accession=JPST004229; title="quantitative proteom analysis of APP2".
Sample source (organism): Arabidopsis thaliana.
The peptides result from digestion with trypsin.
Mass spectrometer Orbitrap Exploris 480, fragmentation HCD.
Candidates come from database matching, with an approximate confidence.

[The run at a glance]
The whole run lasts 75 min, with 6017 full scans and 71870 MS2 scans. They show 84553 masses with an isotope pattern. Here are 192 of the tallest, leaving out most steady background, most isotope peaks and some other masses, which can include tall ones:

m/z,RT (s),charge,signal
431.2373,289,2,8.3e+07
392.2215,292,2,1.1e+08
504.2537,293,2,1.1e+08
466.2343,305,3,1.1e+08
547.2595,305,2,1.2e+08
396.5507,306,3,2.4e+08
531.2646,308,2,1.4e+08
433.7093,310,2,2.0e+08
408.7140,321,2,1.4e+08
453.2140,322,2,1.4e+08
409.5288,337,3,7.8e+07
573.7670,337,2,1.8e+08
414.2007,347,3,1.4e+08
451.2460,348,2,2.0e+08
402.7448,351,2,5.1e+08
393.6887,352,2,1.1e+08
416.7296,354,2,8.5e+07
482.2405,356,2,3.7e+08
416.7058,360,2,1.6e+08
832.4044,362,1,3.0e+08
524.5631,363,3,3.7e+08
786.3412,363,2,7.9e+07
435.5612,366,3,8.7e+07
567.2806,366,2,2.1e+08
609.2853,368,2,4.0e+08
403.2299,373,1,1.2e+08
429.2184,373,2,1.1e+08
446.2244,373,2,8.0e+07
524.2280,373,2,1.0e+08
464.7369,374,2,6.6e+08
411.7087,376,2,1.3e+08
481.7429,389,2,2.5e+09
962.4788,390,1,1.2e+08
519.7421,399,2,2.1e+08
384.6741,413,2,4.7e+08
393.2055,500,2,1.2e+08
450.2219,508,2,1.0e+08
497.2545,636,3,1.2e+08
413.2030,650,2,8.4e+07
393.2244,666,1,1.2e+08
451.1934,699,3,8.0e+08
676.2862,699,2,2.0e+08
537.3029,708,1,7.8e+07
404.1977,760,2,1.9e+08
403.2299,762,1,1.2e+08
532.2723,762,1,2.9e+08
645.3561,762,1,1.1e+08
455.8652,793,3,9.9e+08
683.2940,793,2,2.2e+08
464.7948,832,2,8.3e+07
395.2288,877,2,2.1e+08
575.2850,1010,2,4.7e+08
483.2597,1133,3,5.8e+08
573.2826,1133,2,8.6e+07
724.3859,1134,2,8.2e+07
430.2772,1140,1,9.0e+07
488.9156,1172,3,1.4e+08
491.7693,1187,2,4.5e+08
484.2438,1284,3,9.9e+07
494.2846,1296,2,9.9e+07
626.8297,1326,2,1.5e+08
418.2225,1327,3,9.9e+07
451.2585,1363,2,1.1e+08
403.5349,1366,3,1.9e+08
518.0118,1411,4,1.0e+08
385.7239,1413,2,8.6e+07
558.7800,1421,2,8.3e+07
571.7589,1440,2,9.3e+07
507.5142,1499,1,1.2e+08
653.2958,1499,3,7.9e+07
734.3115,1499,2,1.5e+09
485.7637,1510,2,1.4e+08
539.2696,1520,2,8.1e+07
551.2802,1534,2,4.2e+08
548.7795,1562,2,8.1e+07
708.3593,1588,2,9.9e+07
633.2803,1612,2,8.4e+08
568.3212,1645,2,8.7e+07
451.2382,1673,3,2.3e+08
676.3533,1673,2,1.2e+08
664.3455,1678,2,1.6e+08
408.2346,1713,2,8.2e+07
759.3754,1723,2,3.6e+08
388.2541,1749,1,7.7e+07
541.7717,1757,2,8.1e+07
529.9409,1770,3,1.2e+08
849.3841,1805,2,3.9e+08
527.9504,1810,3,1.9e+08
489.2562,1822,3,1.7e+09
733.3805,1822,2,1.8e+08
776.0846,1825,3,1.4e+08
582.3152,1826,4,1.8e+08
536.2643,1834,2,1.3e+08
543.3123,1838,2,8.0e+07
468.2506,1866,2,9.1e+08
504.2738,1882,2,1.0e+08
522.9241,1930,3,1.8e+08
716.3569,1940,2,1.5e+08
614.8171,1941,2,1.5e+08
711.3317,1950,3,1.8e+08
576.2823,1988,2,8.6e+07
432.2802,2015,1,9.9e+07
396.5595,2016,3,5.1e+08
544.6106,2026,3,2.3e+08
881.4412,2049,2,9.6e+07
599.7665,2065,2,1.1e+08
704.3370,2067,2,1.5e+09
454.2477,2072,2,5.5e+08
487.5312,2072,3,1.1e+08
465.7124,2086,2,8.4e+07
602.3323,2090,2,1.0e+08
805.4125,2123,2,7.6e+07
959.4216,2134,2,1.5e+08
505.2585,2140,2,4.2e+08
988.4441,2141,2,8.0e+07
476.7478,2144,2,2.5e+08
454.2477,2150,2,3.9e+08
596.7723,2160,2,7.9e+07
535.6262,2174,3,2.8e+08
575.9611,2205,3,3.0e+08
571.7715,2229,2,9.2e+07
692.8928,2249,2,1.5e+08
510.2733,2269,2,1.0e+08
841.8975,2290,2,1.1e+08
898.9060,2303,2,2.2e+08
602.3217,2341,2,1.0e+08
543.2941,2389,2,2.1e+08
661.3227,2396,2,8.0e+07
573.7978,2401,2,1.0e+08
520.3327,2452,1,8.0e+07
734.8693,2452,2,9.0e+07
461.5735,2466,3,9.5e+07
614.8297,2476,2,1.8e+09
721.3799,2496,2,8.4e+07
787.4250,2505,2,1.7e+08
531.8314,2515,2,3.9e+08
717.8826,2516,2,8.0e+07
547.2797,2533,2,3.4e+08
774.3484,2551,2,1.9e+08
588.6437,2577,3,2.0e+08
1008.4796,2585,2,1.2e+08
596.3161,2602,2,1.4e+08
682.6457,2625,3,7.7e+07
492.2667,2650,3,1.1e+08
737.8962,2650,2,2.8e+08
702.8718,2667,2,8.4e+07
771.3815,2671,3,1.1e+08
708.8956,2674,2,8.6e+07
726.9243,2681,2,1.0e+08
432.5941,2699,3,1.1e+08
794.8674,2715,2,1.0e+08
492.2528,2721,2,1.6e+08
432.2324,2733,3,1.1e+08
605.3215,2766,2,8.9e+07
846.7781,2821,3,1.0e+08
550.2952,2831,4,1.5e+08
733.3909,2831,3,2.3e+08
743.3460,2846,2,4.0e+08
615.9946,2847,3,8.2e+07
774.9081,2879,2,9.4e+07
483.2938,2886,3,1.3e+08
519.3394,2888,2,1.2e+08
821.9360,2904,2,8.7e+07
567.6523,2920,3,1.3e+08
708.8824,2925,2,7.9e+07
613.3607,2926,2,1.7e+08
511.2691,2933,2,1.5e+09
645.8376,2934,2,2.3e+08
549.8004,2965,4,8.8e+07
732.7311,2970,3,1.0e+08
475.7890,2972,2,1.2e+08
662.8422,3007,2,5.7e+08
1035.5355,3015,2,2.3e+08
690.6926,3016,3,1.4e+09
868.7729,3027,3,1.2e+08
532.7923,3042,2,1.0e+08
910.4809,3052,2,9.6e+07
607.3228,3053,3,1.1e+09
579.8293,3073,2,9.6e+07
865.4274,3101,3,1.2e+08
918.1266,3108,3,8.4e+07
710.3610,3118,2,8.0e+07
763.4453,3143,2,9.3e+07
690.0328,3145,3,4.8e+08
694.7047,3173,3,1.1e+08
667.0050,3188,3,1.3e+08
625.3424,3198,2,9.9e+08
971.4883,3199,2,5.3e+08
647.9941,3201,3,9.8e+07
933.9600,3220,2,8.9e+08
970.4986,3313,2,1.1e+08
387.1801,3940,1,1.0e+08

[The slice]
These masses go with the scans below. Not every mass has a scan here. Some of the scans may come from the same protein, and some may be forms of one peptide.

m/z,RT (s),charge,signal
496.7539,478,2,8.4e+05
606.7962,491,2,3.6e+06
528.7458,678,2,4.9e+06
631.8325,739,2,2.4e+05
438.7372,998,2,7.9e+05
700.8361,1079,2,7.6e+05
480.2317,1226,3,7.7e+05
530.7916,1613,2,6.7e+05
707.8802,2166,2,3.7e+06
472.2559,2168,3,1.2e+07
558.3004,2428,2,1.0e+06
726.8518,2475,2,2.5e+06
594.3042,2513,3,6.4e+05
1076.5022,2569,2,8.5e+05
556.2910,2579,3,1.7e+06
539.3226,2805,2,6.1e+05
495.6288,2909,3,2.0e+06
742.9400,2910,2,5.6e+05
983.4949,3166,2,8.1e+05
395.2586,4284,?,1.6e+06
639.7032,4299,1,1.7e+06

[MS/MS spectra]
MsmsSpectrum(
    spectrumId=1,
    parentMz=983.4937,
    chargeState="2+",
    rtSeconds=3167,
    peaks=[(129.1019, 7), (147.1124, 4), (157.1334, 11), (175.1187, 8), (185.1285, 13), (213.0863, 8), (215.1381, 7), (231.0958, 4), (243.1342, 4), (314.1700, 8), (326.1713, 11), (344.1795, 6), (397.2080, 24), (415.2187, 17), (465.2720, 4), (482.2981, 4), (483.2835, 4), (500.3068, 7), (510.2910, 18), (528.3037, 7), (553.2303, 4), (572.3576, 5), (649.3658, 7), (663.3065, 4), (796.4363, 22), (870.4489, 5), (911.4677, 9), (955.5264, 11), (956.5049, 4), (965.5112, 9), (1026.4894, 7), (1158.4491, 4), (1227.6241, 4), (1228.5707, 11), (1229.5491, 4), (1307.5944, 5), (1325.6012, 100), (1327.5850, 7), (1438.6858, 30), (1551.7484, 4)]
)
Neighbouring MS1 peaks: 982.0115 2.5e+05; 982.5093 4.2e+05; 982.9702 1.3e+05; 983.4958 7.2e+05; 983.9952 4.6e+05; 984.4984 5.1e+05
Explained peaks: {"175.1187": "y1 +R", "649.3658": "y5", "796.4363": "y6 +F", "911.4677": "y7 +D", "1026.4894": "y8 +D", "1325.6012": "y11 +PSD", "663.3065": "y11++", "1438.6858": "y12 +L", "185.1285": "b2 +AL", "314.1700": "b3 +E", "415.2187": "b4 +T", "528.3037": "b5 +I", "1307.5944": "y11-H2O", "397.2080": "b4-H2O", "510.2910": "b5-H2O", "157.1334": "a2", "500.3068": "a5", "213.0863": "int(ET-H2O)", "215.1381": "int(TI)", "231.0958": "int(ET)", "243.1342": "int(LE)", "326.1713": "int(LET-H2O)", "344.1795": "int(LET)"}
Possible identities:
  ALETILPSDDDFPYTIR	confident, 99%
Source protein: Polyribonucleotide nucleotidyltransferase 1, chloroplastic (PNP1, Q8GZQ3)

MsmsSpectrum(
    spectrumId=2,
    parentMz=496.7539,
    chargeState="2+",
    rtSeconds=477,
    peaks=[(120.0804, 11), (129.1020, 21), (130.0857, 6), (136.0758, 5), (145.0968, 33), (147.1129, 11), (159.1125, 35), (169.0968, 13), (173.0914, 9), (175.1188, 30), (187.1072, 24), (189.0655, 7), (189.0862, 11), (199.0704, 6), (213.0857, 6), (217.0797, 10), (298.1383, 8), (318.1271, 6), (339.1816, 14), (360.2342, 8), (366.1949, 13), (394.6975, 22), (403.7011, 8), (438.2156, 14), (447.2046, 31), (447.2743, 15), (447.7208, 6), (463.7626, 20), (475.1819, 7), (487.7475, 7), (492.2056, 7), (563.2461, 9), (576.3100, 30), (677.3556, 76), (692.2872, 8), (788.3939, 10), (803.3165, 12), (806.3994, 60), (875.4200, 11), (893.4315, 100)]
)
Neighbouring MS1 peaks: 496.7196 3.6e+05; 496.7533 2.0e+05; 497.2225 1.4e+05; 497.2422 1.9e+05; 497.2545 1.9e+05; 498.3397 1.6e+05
Explained peaks: {"175.1188": "y1 +R", "360.2342": "y3 +GK", "576.3100": "y5 +ES", "677.3556": "y6 +T", "339.1816": "y6++", "806.3994": "y7 +E", "403.7011": "y7++", "893.4315": "y8 +S", "187.1072": "b2 +VS", "788.3939": "y7-H2O", "394.6975": "y7-H2O++", "875.4200": "y8-H2O", "438.2156": "y8-H2O++", "169.0968": "b2-H2O", "298.1383": "b3-H2O", "159.1125": "a2", "487.7475": "prec-H2O++", "189.0862": "int(SE-CO)", "199.0704": "int(SE-H2O)", "217.0797": "int(SE)", "318.1271": "int(SET)"}
Possible identities:
  VSETESGKR	confident, 99%
Source protein: Protochlorophyllide reductase B, chloroplastic (PORB, P21218)

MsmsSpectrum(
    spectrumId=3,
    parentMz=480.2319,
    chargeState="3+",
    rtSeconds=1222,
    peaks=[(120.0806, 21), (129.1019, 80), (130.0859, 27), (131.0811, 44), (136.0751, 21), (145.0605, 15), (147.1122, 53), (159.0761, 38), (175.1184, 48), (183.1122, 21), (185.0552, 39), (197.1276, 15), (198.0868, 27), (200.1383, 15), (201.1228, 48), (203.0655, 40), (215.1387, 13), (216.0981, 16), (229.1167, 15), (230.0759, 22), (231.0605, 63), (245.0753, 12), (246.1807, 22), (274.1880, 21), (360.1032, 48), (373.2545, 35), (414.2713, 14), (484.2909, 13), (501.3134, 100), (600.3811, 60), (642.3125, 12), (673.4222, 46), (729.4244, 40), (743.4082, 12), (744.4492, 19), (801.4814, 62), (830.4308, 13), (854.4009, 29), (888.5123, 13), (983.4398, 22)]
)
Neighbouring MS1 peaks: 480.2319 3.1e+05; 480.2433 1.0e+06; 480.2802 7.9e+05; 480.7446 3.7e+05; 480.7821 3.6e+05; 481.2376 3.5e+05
Explained peaks: {"175.1184": "y1 +R", "854.4009": "y7", "983.4398": "y8 +E", "229.1167": "b2 +ID", "642.3125": "b6", "201.1228": "a2", "136.0751": "Imm-Y"}
Possible identities:
  IDNLEGSDEYKR	fairly confident, 90%
Source protein: Polyribonucleotide nucleotidyltransferase 1, chloroplastic (PNP1, Q8GZQ3)
Probably co-isolated: DDEVQVVR [z=2] - b2 231.0605, y2 274.1880, b3 360.1032, y3 373.2545, y4 501.3134, y5 600.3811, y6 729.4244

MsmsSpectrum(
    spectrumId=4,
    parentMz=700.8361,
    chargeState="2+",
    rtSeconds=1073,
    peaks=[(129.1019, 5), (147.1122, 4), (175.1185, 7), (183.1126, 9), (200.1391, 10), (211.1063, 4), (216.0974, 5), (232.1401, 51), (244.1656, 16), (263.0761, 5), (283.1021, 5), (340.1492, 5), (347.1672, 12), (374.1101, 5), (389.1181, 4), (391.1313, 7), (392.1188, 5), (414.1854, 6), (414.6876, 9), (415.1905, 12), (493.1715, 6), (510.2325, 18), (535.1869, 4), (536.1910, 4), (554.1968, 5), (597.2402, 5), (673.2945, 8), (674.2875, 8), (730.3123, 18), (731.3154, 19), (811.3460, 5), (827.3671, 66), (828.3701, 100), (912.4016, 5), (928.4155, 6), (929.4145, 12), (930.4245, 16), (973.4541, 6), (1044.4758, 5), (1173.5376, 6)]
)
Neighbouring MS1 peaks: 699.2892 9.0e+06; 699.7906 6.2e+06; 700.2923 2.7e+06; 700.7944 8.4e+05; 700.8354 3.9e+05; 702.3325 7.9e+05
Explained peaks: {"147.1122": "y1 +K", "244.1656": "y2 +P", "973.4541": "y10", "1044.4758": "y11 +A", "1173.5376": "y12 +E", "129.1019": "y1-H2O", "211.1063": "b2-NH3", "340.1492": "b3-NH3", "597.2402": "b6-NH3", "200.1391": "a2"}
Possible identities:
  QVEAGEDGNASVPK	fairly confident, 90%
Source protein: Ras-related protein RABA1b (RABA1B, Q39222)

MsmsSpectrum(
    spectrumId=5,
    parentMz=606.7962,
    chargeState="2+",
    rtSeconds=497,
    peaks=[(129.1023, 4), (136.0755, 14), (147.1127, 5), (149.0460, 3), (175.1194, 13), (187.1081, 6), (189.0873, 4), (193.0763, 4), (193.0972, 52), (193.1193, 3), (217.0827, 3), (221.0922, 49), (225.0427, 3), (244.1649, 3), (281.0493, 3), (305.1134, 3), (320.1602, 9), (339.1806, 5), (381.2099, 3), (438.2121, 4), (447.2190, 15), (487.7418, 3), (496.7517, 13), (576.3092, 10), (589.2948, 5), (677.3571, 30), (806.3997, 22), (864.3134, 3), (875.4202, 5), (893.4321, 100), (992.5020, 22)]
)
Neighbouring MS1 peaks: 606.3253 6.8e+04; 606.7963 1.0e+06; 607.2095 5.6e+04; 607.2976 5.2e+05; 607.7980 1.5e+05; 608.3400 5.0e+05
Against scan 2, the neutral mass is about 220.08 Da heavier. Shared peaks include that scan's y1, y5, y6, y6++, y7 and y8.
Explained peaks: {"175.1194": "y1 +R", "576.3092": "y5", "677.3571": "y6 +T", "339.1806": "y6++", "806.3997": "y7 +E", "893.4321": "y8 +S", "447.2190": "y8++", "992.5020": "y9 +V", "496.7517": "y9++", "221.0922": "b2 +GY", "320.1602": "b3 +V", "875.4202": "y8-H2O", "438.2121": "y8-H2O++", "193.0972": "a2", "187.1081": "int(VS)", "189.0873": "int(SE-CO)", "217.0827": "int(SE)", "136.0755": "Imm-Y"}
Possible identities:
  GYVSETESGKR	confident, 99%
Source protein: Protochlorophyllide reductase B, chloroplastic (PORB, P21218)

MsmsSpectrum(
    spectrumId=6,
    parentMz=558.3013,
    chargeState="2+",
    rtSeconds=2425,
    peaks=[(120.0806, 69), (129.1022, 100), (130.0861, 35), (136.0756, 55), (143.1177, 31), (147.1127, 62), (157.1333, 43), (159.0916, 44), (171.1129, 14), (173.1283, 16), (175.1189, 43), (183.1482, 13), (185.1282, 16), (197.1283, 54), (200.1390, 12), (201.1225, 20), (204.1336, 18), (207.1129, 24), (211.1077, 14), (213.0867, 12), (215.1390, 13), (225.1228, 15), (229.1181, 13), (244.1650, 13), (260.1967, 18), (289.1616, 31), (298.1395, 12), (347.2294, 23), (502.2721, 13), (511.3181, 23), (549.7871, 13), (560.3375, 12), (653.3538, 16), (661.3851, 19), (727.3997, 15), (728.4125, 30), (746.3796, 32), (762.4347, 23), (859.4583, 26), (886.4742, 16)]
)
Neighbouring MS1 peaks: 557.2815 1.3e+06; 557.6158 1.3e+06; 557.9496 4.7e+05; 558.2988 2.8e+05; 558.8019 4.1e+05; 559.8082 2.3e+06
Explained peaks: {"147.1127": "y1 +K", "260.1967": "y2 +L", "347.2294": "y3 +S", "560.3375": "y5 +NV", "661.3851": "y6 +T", "762.4347": "y7 +T", "225.1228": "b2 +[-17.0265]-QL", "129.1022": "y1-H2O", "130.0861": "y1-NH3", "207.1129": "b2-H2O", "197.1283": "a2", "549.7871": "prec-NH3++"}
Possible identities:
  [-17.0265]-QLETTNVSLK	confident, 99%
Source protein: GDP-mannose 3,5-epimerase (At5g28840, Q93VR3)

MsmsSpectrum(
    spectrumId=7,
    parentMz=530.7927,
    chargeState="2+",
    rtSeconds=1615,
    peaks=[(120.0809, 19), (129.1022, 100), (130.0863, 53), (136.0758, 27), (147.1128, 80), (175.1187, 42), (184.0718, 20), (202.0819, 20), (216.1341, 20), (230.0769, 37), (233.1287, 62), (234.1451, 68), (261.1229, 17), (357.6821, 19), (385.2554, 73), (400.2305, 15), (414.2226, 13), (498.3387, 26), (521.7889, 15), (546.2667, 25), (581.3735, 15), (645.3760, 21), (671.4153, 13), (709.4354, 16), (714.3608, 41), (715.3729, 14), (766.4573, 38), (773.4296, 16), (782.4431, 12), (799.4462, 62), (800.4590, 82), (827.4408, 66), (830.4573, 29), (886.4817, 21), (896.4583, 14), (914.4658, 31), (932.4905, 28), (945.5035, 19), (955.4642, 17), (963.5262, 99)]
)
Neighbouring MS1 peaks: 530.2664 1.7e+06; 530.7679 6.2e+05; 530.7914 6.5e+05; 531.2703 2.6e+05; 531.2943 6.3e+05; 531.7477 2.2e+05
Explained peaks: {"147.1128": "y1 +K", "234.1451": "y2 +S", "671.4153": "y6", "800.4590": "y7 +E", "963.5262": "y8 +Y", "261.1229": "b2 +PY", "546.2667": "b4 +ER", "714.3608": "b6 +PA", "357.6821": "b6++", "827.4408": "b7 +L", "414.2226": "b7++", "914.4658": "b8 +S", "129.1022": "y1-H2O", "130.0863": "y1-NH3", "216.1341": "y2-H2O", "782.4431": "y7-H2O", "896.4583": "b8-H2O", "233.1287": "a2", "799.4462": "a7", "886.4817": "a8", "521.7889": "prec-H2O++", "136.0758": "Imm-Y"}
Possible identities:
  PYERPALSK	confident, 99%
Source protein: Monodehydroascorbate reductase 1, peroxisomal (MDAR1, Q9LFA3) (or a close relative)

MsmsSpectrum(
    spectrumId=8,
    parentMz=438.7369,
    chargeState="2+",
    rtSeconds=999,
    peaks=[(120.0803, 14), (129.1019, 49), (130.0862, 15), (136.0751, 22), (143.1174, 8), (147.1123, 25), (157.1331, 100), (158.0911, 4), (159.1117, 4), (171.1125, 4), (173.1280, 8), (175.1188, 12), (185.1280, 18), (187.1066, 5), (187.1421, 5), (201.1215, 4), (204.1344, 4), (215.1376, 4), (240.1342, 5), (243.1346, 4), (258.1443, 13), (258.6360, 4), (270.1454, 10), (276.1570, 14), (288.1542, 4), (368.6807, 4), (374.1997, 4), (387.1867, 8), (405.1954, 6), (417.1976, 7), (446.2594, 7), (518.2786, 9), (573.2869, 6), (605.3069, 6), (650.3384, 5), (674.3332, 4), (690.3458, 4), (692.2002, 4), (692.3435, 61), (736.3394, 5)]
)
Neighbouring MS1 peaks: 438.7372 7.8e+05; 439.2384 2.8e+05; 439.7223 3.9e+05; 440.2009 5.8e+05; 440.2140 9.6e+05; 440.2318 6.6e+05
Explained peaks: {"147.1123": "y1 +K", "276.1570": "y2 +E", "405.1954": "y3 +E", "518.2786": "y4 +L", "605.3069": "y5 +S", "692.3435": "y6 +S", "185.1280": "b2 +AI", "129.1019": "y1-H2O", "130.0862": "y1-NH3", "258.1443": "y2-H2O", "387.1867": "y3-H2O", "674.3332": "y6-H2O", "157.1331": "a2", "173.1280": "int(IS-CO)", "201.1215": "int(IS)", "215.1376": "int(LE-CO)", "243.1346": "int(LE)", "270.1454": "int(ISS-H2O)", "288.1542": "int(ISS)", "417.1976": "int(SSLE)"}
Possible identities:
  AISSLEEK	confident, 99%
Source protein: Polyribonucleotide nucleotidyltransferase 1, chloroplastic (PNP1, Q8GZQ3)

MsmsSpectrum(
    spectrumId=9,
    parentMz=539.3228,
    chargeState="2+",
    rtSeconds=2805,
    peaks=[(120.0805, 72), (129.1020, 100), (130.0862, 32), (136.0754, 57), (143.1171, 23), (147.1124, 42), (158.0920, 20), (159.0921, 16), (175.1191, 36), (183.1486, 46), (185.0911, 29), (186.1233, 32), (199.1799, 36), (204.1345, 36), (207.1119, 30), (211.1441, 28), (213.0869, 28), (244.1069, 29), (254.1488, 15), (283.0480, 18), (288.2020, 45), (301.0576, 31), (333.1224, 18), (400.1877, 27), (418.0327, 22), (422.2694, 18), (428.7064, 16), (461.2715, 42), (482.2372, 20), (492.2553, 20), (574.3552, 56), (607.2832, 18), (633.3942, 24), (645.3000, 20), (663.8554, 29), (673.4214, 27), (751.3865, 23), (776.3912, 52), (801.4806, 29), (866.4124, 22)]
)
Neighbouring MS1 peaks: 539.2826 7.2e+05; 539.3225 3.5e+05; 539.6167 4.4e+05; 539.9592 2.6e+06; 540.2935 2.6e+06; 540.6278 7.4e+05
Explained peaks: {"147.1124": "y1 +K", "633.3942": "y5", "422.2694": "y7++ +PL", "129.1020": "y1-H2O", "130.0862": "y1-NH3", "207.1119": "a2", "136.0754": "Imm-Y"}
Possible identities:
  YAPLILIM[+15.9949]K	fairly confident, 90%
Source protein: Polyribonucleotide nucleotidyltransferase 1, chloroplastic (PNP1, Q8GZQ3)
Probably co-isolated: NAM[+15.9949]LAGAATGAVLSAVGK [z=3] - y2 204.1345, b3 333.1224, y5 461.2715, y6 574.3552, b7 645.3000, y7 673.4214, y9 801.4806

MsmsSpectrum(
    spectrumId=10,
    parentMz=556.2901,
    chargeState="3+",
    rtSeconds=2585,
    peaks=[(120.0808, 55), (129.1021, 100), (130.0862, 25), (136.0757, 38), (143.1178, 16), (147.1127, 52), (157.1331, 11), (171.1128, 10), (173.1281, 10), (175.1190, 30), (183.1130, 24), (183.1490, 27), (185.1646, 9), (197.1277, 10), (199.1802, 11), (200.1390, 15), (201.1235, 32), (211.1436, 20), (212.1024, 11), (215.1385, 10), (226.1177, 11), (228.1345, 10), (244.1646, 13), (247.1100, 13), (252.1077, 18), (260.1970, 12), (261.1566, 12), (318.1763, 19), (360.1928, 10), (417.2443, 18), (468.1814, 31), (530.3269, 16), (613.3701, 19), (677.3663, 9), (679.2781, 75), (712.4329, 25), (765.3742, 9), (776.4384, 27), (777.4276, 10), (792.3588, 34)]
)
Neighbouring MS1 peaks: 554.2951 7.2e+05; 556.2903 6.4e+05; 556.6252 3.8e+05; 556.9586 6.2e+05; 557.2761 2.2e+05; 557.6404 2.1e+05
Explained peaks: {"147.1127": "y1 +K", "261.1566": "y2 +N", "318.1763": "y3 +G", "417.2443": "y4 +V", "530.3269": "y5 +L", "677.3663": "y6 +M[+15.9949]", "776.4384": "y7 +V", "252.1077": "b2 +NH", "468.1814": "b4 +TD", "679.2781": "b6 +PN", "792.3588": "b7 +I", "129.1021": "y1-H2O", "130.0862": "y1-NH3", "712.4329": "y7-CH4SO", "360.1928": "int(VM[+15.9949]L)"}
Possible identities:
  NHTDPNIVVM[+15.9949]LVGNK	confident, 99%
Source protein: Ras-related protein RABA1b (RABA1B, Q39222) (or a close relative)

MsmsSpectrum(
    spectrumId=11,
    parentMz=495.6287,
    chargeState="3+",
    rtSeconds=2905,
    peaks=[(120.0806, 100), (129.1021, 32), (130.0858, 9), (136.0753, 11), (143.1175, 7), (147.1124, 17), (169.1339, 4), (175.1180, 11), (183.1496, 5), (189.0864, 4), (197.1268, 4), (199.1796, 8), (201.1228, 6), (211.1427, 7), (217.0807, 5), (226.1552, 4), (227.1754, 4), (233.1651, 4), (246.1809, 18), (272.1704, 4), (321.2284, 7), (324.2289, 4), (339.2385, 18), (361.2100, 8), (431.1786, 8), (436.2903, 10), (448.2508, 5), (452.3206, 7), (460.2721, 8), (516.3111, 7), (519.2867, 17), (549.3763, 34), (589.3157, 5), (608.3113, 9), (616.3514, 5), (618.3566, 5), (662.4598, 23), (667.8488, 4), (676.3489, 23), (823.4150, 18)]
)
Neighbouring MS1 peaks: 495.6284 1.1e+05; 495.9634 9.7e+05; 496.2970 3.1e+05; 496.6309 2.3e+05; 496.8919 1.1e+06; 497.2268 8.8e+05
Explained peaks: {"147.1124": "y1 +K", "246.1809": "y2 +V", "361.2100": "y3 +D", "460.2721": "y4 +V", "589.3157": "y5 +E", "676.3489": "y6 +S", "823.4150": "y7 +F", "226.1552": "b2 +KP", "339.2385": "b3 +I", "436.2903": "b4 +P", "549.3763": "b5 +L", "662.4598": "b6 +L", "129.1021": "y1-H2O", "130.0858": "y1-NH3", "321.2284": "b3-H2O", "183.1496": "int(PI-CO)", "189.0864": "int(SE-CO)", "199.1796": "int(LL-CO)", "211.1427": "int(PI)", "217.0807": "int(SE)", "227.1754": "int(LL)", "324.2289": "int(IPL)", "431.1786": "int(SEVD)", "120.0806": "Imm-F"}
Possible identities:
  KPIPLLFSEVDVK	confident, 99%
Source protein: Polyribonucleotide nucleotidyltransferase 1, chloroplastic (PNP1, Q8GZQ3)

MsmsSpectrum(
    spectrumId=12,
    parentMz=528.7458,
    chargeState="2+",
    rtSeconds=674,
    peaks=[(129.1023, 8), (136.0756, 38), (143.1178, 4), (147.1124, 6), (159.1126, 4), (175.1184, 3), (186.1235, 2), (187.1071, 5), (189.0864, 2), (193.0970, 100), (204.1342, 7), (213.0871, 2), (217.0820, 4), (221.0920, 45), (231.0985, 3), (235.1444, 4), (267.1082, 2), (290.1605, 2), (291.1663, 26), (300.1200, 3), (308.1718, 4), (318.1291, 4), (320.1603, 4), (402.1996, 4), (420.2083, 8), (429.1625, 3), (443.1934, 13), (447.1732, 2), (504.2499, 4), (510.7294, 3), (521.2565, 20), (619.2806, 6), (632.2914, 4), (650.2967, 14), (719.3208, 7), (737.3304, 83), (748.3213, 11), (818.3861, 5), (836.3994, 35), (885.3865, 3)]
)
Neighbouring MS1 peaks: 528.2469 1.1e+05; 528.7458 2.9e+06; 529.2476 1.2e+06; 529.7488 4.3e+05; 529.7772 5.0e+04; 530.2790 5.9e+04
Against scan 5, this peptide measures about 156.10 Da lighter. Recurring here: that scan's b2 and b3. Shifted by that mass: that scan's y5 to 420.2083 (y4 here), y6 to 521.2565 (y5 here), y7 to 650.2967 (y6 here), y8 to 737.3304 (y7 here), y9 to 836.3994 (y8 here).
Explained peaks: {"147.1124": "y1 +K", "204.1342": "y2 +G", "291.1663": "y3 +S", "420.2083": "y4 +E", "521.2565": "y5 +T", "650.2967": "y6 +E", "737.3304": "y7 +S", "836.3994": "y8 +V", "221.0920": "b2 +GY", "320.1603": "b3 +V", "129.1023": "y1-H2O", "186.1235": "y2-H2O", "187.1071": "y2-NH3", "402.1996": "y4-H2O", "632.2914": "y6-H2O", "719.3208": "y7-H2O", "818.3861": "y8-H2O", "748.3213": "b7-H2O", "193.0970": "a2", "189.0864": "int(SE-CO)", "213.0871": "int(ET-H2O)", "217.0820": "int(SE)", "231.0985": "int(ET)", "300.1200": "int(SET-H2O)", "318.1291": "int(SET)", "447.1732": "int(SETE)", "136.0756": "Imm-Y"}
Possible identities:
  GYVSETESGK	confident, 99%
Source protein: Protochlorophyllide reductase B, chloroplastic (PORB, P21218)

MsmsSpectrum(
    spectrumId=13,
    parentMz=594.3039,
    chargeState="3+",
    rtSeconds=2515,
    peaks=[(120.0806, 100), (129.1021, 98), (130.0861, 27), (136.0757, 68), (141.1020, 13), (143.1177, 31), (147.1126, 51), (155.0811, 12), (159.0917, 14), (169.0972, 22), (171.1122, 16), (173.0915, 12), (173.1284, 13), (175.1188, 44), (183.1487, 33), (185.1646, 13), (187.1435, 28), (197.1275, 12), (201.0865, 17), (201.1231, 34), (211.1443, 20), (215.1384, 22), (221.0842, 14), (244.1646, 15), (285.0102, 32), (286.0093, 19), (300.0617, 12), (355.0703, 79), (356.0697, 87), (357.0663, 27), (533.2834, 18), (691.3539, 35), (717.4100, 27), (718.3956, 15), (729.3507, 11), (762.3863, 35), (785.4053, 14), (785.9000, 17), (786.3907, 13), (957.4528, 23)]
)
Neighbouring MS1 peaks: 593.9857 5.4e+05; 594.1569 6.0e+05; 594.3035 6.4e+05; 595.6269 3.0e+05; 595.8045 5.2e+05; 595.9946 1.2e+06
Explained peaks: {"175.1188": "y1 +R", "533.2834": "y5", "691.3539": "y7 +GT", "762.3863": "y8 +A", "120.0806": "Imm-F"}
Possible identities:
  [-17.0265]-QHKVDIESVAGTGPFGR	fairly confident, 90%
Source protein: Dihydrolipoyllysine-residue acetyltransferase component 4 of pyruvate dehydrogenase complex, chloroplastic (LTA2, Q9SQI8)

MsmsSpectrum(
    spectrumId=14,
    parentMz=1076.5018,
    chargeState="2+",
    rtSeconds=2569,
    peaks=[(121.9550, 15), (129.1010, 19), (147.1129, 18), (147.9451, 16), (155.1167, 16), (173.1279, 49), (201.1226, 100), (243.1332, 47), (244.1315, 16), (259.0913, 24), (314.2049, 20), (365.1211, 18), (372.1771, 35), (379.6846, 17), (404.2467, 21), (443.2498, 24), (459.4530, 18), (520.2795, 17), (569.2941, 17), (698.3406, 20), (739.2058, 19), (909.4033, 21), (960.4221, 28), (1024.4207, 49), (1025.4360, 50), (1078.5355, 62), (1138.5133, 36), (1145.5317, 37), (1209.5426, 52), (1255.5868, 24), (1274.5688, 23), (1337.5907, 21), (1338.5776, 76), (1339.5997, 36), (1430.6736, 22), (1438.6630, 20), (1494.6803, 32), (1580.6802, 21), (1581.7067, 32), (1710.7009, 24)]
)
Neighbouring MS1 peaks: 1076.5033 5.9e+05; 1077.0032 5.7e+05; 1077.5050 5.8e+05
Explained peaks: {"147.1129": "y1 +K", "404.2467": "y4 +GTV", "909.4033": "y8", "1024.4207": "y9 +D", "1337.5907": "y12 +EAI", "1580.6802": "y15 +SGV", "201.1226": "b2 +SI", "314.2049": "b3 +I", "443.2498": "b4 +E", "129.1010": "y1-H2O", "960.4221": "y9-CH4SO", "698.3406": "b7-H2O", "173.1279": "a2", "372.1771": "int(IEE)"}
Possible identities:
  SIIEESGVEAIDM[+15.9949]QDDGTVK	fairly confident, 90%
Source protein: Polyribonucleotide nucleotidyltransferase 1, chloroplastic (PNP1, Q8GZQ3)

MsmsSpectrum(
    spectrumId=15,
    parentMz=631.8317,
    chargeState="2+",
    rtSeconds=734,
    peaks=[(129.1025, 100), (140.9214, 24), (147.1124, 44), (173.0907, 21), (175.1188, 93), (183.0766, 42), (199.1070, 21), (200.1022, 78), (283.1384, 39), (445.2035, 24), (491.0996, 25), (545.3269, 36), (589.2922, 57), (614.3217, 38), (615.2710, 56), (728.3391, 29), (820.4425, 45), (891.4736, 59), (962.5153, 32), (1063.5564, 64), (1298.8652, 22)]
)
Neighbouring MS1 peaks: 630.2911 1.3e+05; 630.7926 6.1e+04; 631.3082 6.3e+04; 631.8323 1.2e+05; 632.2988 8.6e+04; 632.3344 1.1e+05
Explained peaks: {"147.1124": "y1 +K", "545.3269": "y5", "820.4425": "y8 +TSS", "891.4736": "y9 +A", "962.5153": "y10 +A", "1063.5564": "y11 +T", "200.1022": "b2 +AQ", "129.1025": "y1-H2O", "183.0766": "b2-NH3", "283.1384": "b3-H2O", "173.0907": "int(TA)", "199.1070": "int(PT)"}
Possible identities:
  AQTAATSSPTVTK	confident, 99%
Source protein: Protochlorophyllide reductase B, chloroplastic (PORB, P21218)

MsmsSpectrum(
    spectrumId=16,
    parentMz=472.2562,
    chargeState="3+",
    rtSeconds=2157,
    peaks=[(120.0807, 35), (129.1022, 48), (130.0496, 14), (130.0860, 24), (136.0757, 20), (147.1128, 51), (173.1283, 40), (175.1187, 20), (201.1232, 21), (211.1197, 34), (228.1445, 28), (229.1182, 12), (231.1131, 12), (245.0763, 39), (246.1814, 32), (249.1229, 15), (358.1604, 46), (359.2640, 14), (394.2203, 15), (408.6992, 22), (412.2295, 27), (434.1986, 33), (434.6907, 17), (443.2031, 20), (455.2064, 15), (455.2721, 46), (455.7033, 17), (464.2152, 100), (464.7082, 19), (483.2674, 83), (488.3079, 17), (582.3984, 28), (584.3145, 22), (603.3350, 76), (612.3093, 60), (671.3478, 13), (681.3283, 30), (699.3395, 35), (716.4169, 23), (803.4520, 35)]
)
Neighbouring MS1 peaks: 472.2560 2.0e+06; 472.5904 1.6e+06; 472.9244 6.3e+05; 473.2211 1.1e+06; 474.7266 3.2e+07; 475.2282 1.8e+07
Explained peaks: {"147.1128": "y1 +K", "246.1814": "y2 +V", "359.2640": "y3 +L", "488.3079": "y4 +E", "603.3350": "y5 +D", "716.4169": "y6 +L", "803.4520": "y7 +S", "228.1445": "b2 +AR", "412.2295": "b4 +PS", "483.2674": "b5 +A", "612.3093": "b6 +E", "699.3395": "b7 +S", "129.1022": "y1-H2O", "130.0860": "y1-NH3", "211.1197": "b2-NH3", "394.2203": "b4-H2O", "681.3283": "b7-H2O", "455.2721": "a5", "584.3145": "a6", "671.3478": "a7", "173.1283": "int(SL-CO)", "201.1232": "int(SL)", "229.1182": "int(LD)", "245.0763": "int(DE)", "358.1604": "int(LDE)"}
Possible identities:
  ARPSAESLDELVK	confident, 99%
Source protein: Monodehydroascorbate reductase 1, peroxisomal (MDAR1, Q9LFA3)

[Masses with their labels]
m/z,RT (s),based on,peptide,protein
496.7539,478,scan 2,VSETESGKR,PORB
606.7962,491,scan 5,GYVSETESGKR,PORB
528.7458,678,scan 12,GYVSETESGK,PORB
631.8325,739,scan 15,AQTAATSSPTVTK,PORB
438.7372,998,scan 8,AISSLEEK,PNP1
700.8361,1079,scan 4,QVEAGEDGNASVPK,RABA1B
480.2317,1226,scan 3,IDNLEGSDEYKR,PNP1
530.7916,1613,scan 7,PYERPALSK,MDAR1 (or a close relative)
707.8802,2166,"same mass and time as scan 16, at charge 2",ARPSAESLDELVK,MDAR1
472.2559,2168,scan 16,ARPSAESLDELVK,MDAR1
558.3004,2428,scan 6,[-17.0265]-QLETTNVSLK,At5g28840
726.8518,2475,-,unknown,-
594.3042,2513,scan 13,[-17.0265]-QHKVDIESVAGTGPFGR,LTA2
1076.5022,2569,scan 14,SIIEESGVEAIDM[+15.9949]QDDGTVK,PNP1
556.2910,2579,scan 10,NHTDPNIVVM[+15.9949]LVGNK,RABA1B (or a close relative)
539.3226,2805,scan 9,YAPLILIM[+15.9949]K,PNP1
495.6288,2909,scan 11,KPIPLLFSEVDVK,PNP1
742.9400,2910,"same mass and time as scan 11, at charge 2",KPIPLLFSEVDVK,PNP1
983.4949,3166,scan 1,ALETILPSDDDFPYTIR,PNP1
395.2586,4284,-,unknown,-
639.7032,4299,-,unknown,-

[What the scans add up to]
- Scans 1, 3, 8, 9, 11 and 14: 6 peptides of Polyribonucleotide nucleotidyltransferase 1, chloroplastic (PNP1, Q8GZQ3). These scans cover residues 352-359, 414-426, 497-508, 543-559, 690-698 and 717-736 of its 922 residues.
- Scans 2, 5, 12 and 15: 4 peptides of Protochlorophyllide reductase B, chloroplastic (PORB, P21218). These scans cover residues 66-78 and 337-347 of its 401 residues.
- Scans 4 and 10: 2 peptides of Ras-related protein RABA1b (RABA1B, Q39222). These scans cover residues 113-127 and 182-195 of its 216 residues. 1 of the peptides could also come from a close relative.
- Scans 7 and 16: 2 peptides of Monodehydroascorbate reductase 1, peroxisomal (MDAR1, Q9LFA3). These scans cover residues 44-52 and 413-425 of its 434 residues. 1 of the peptides could also come from a close relative.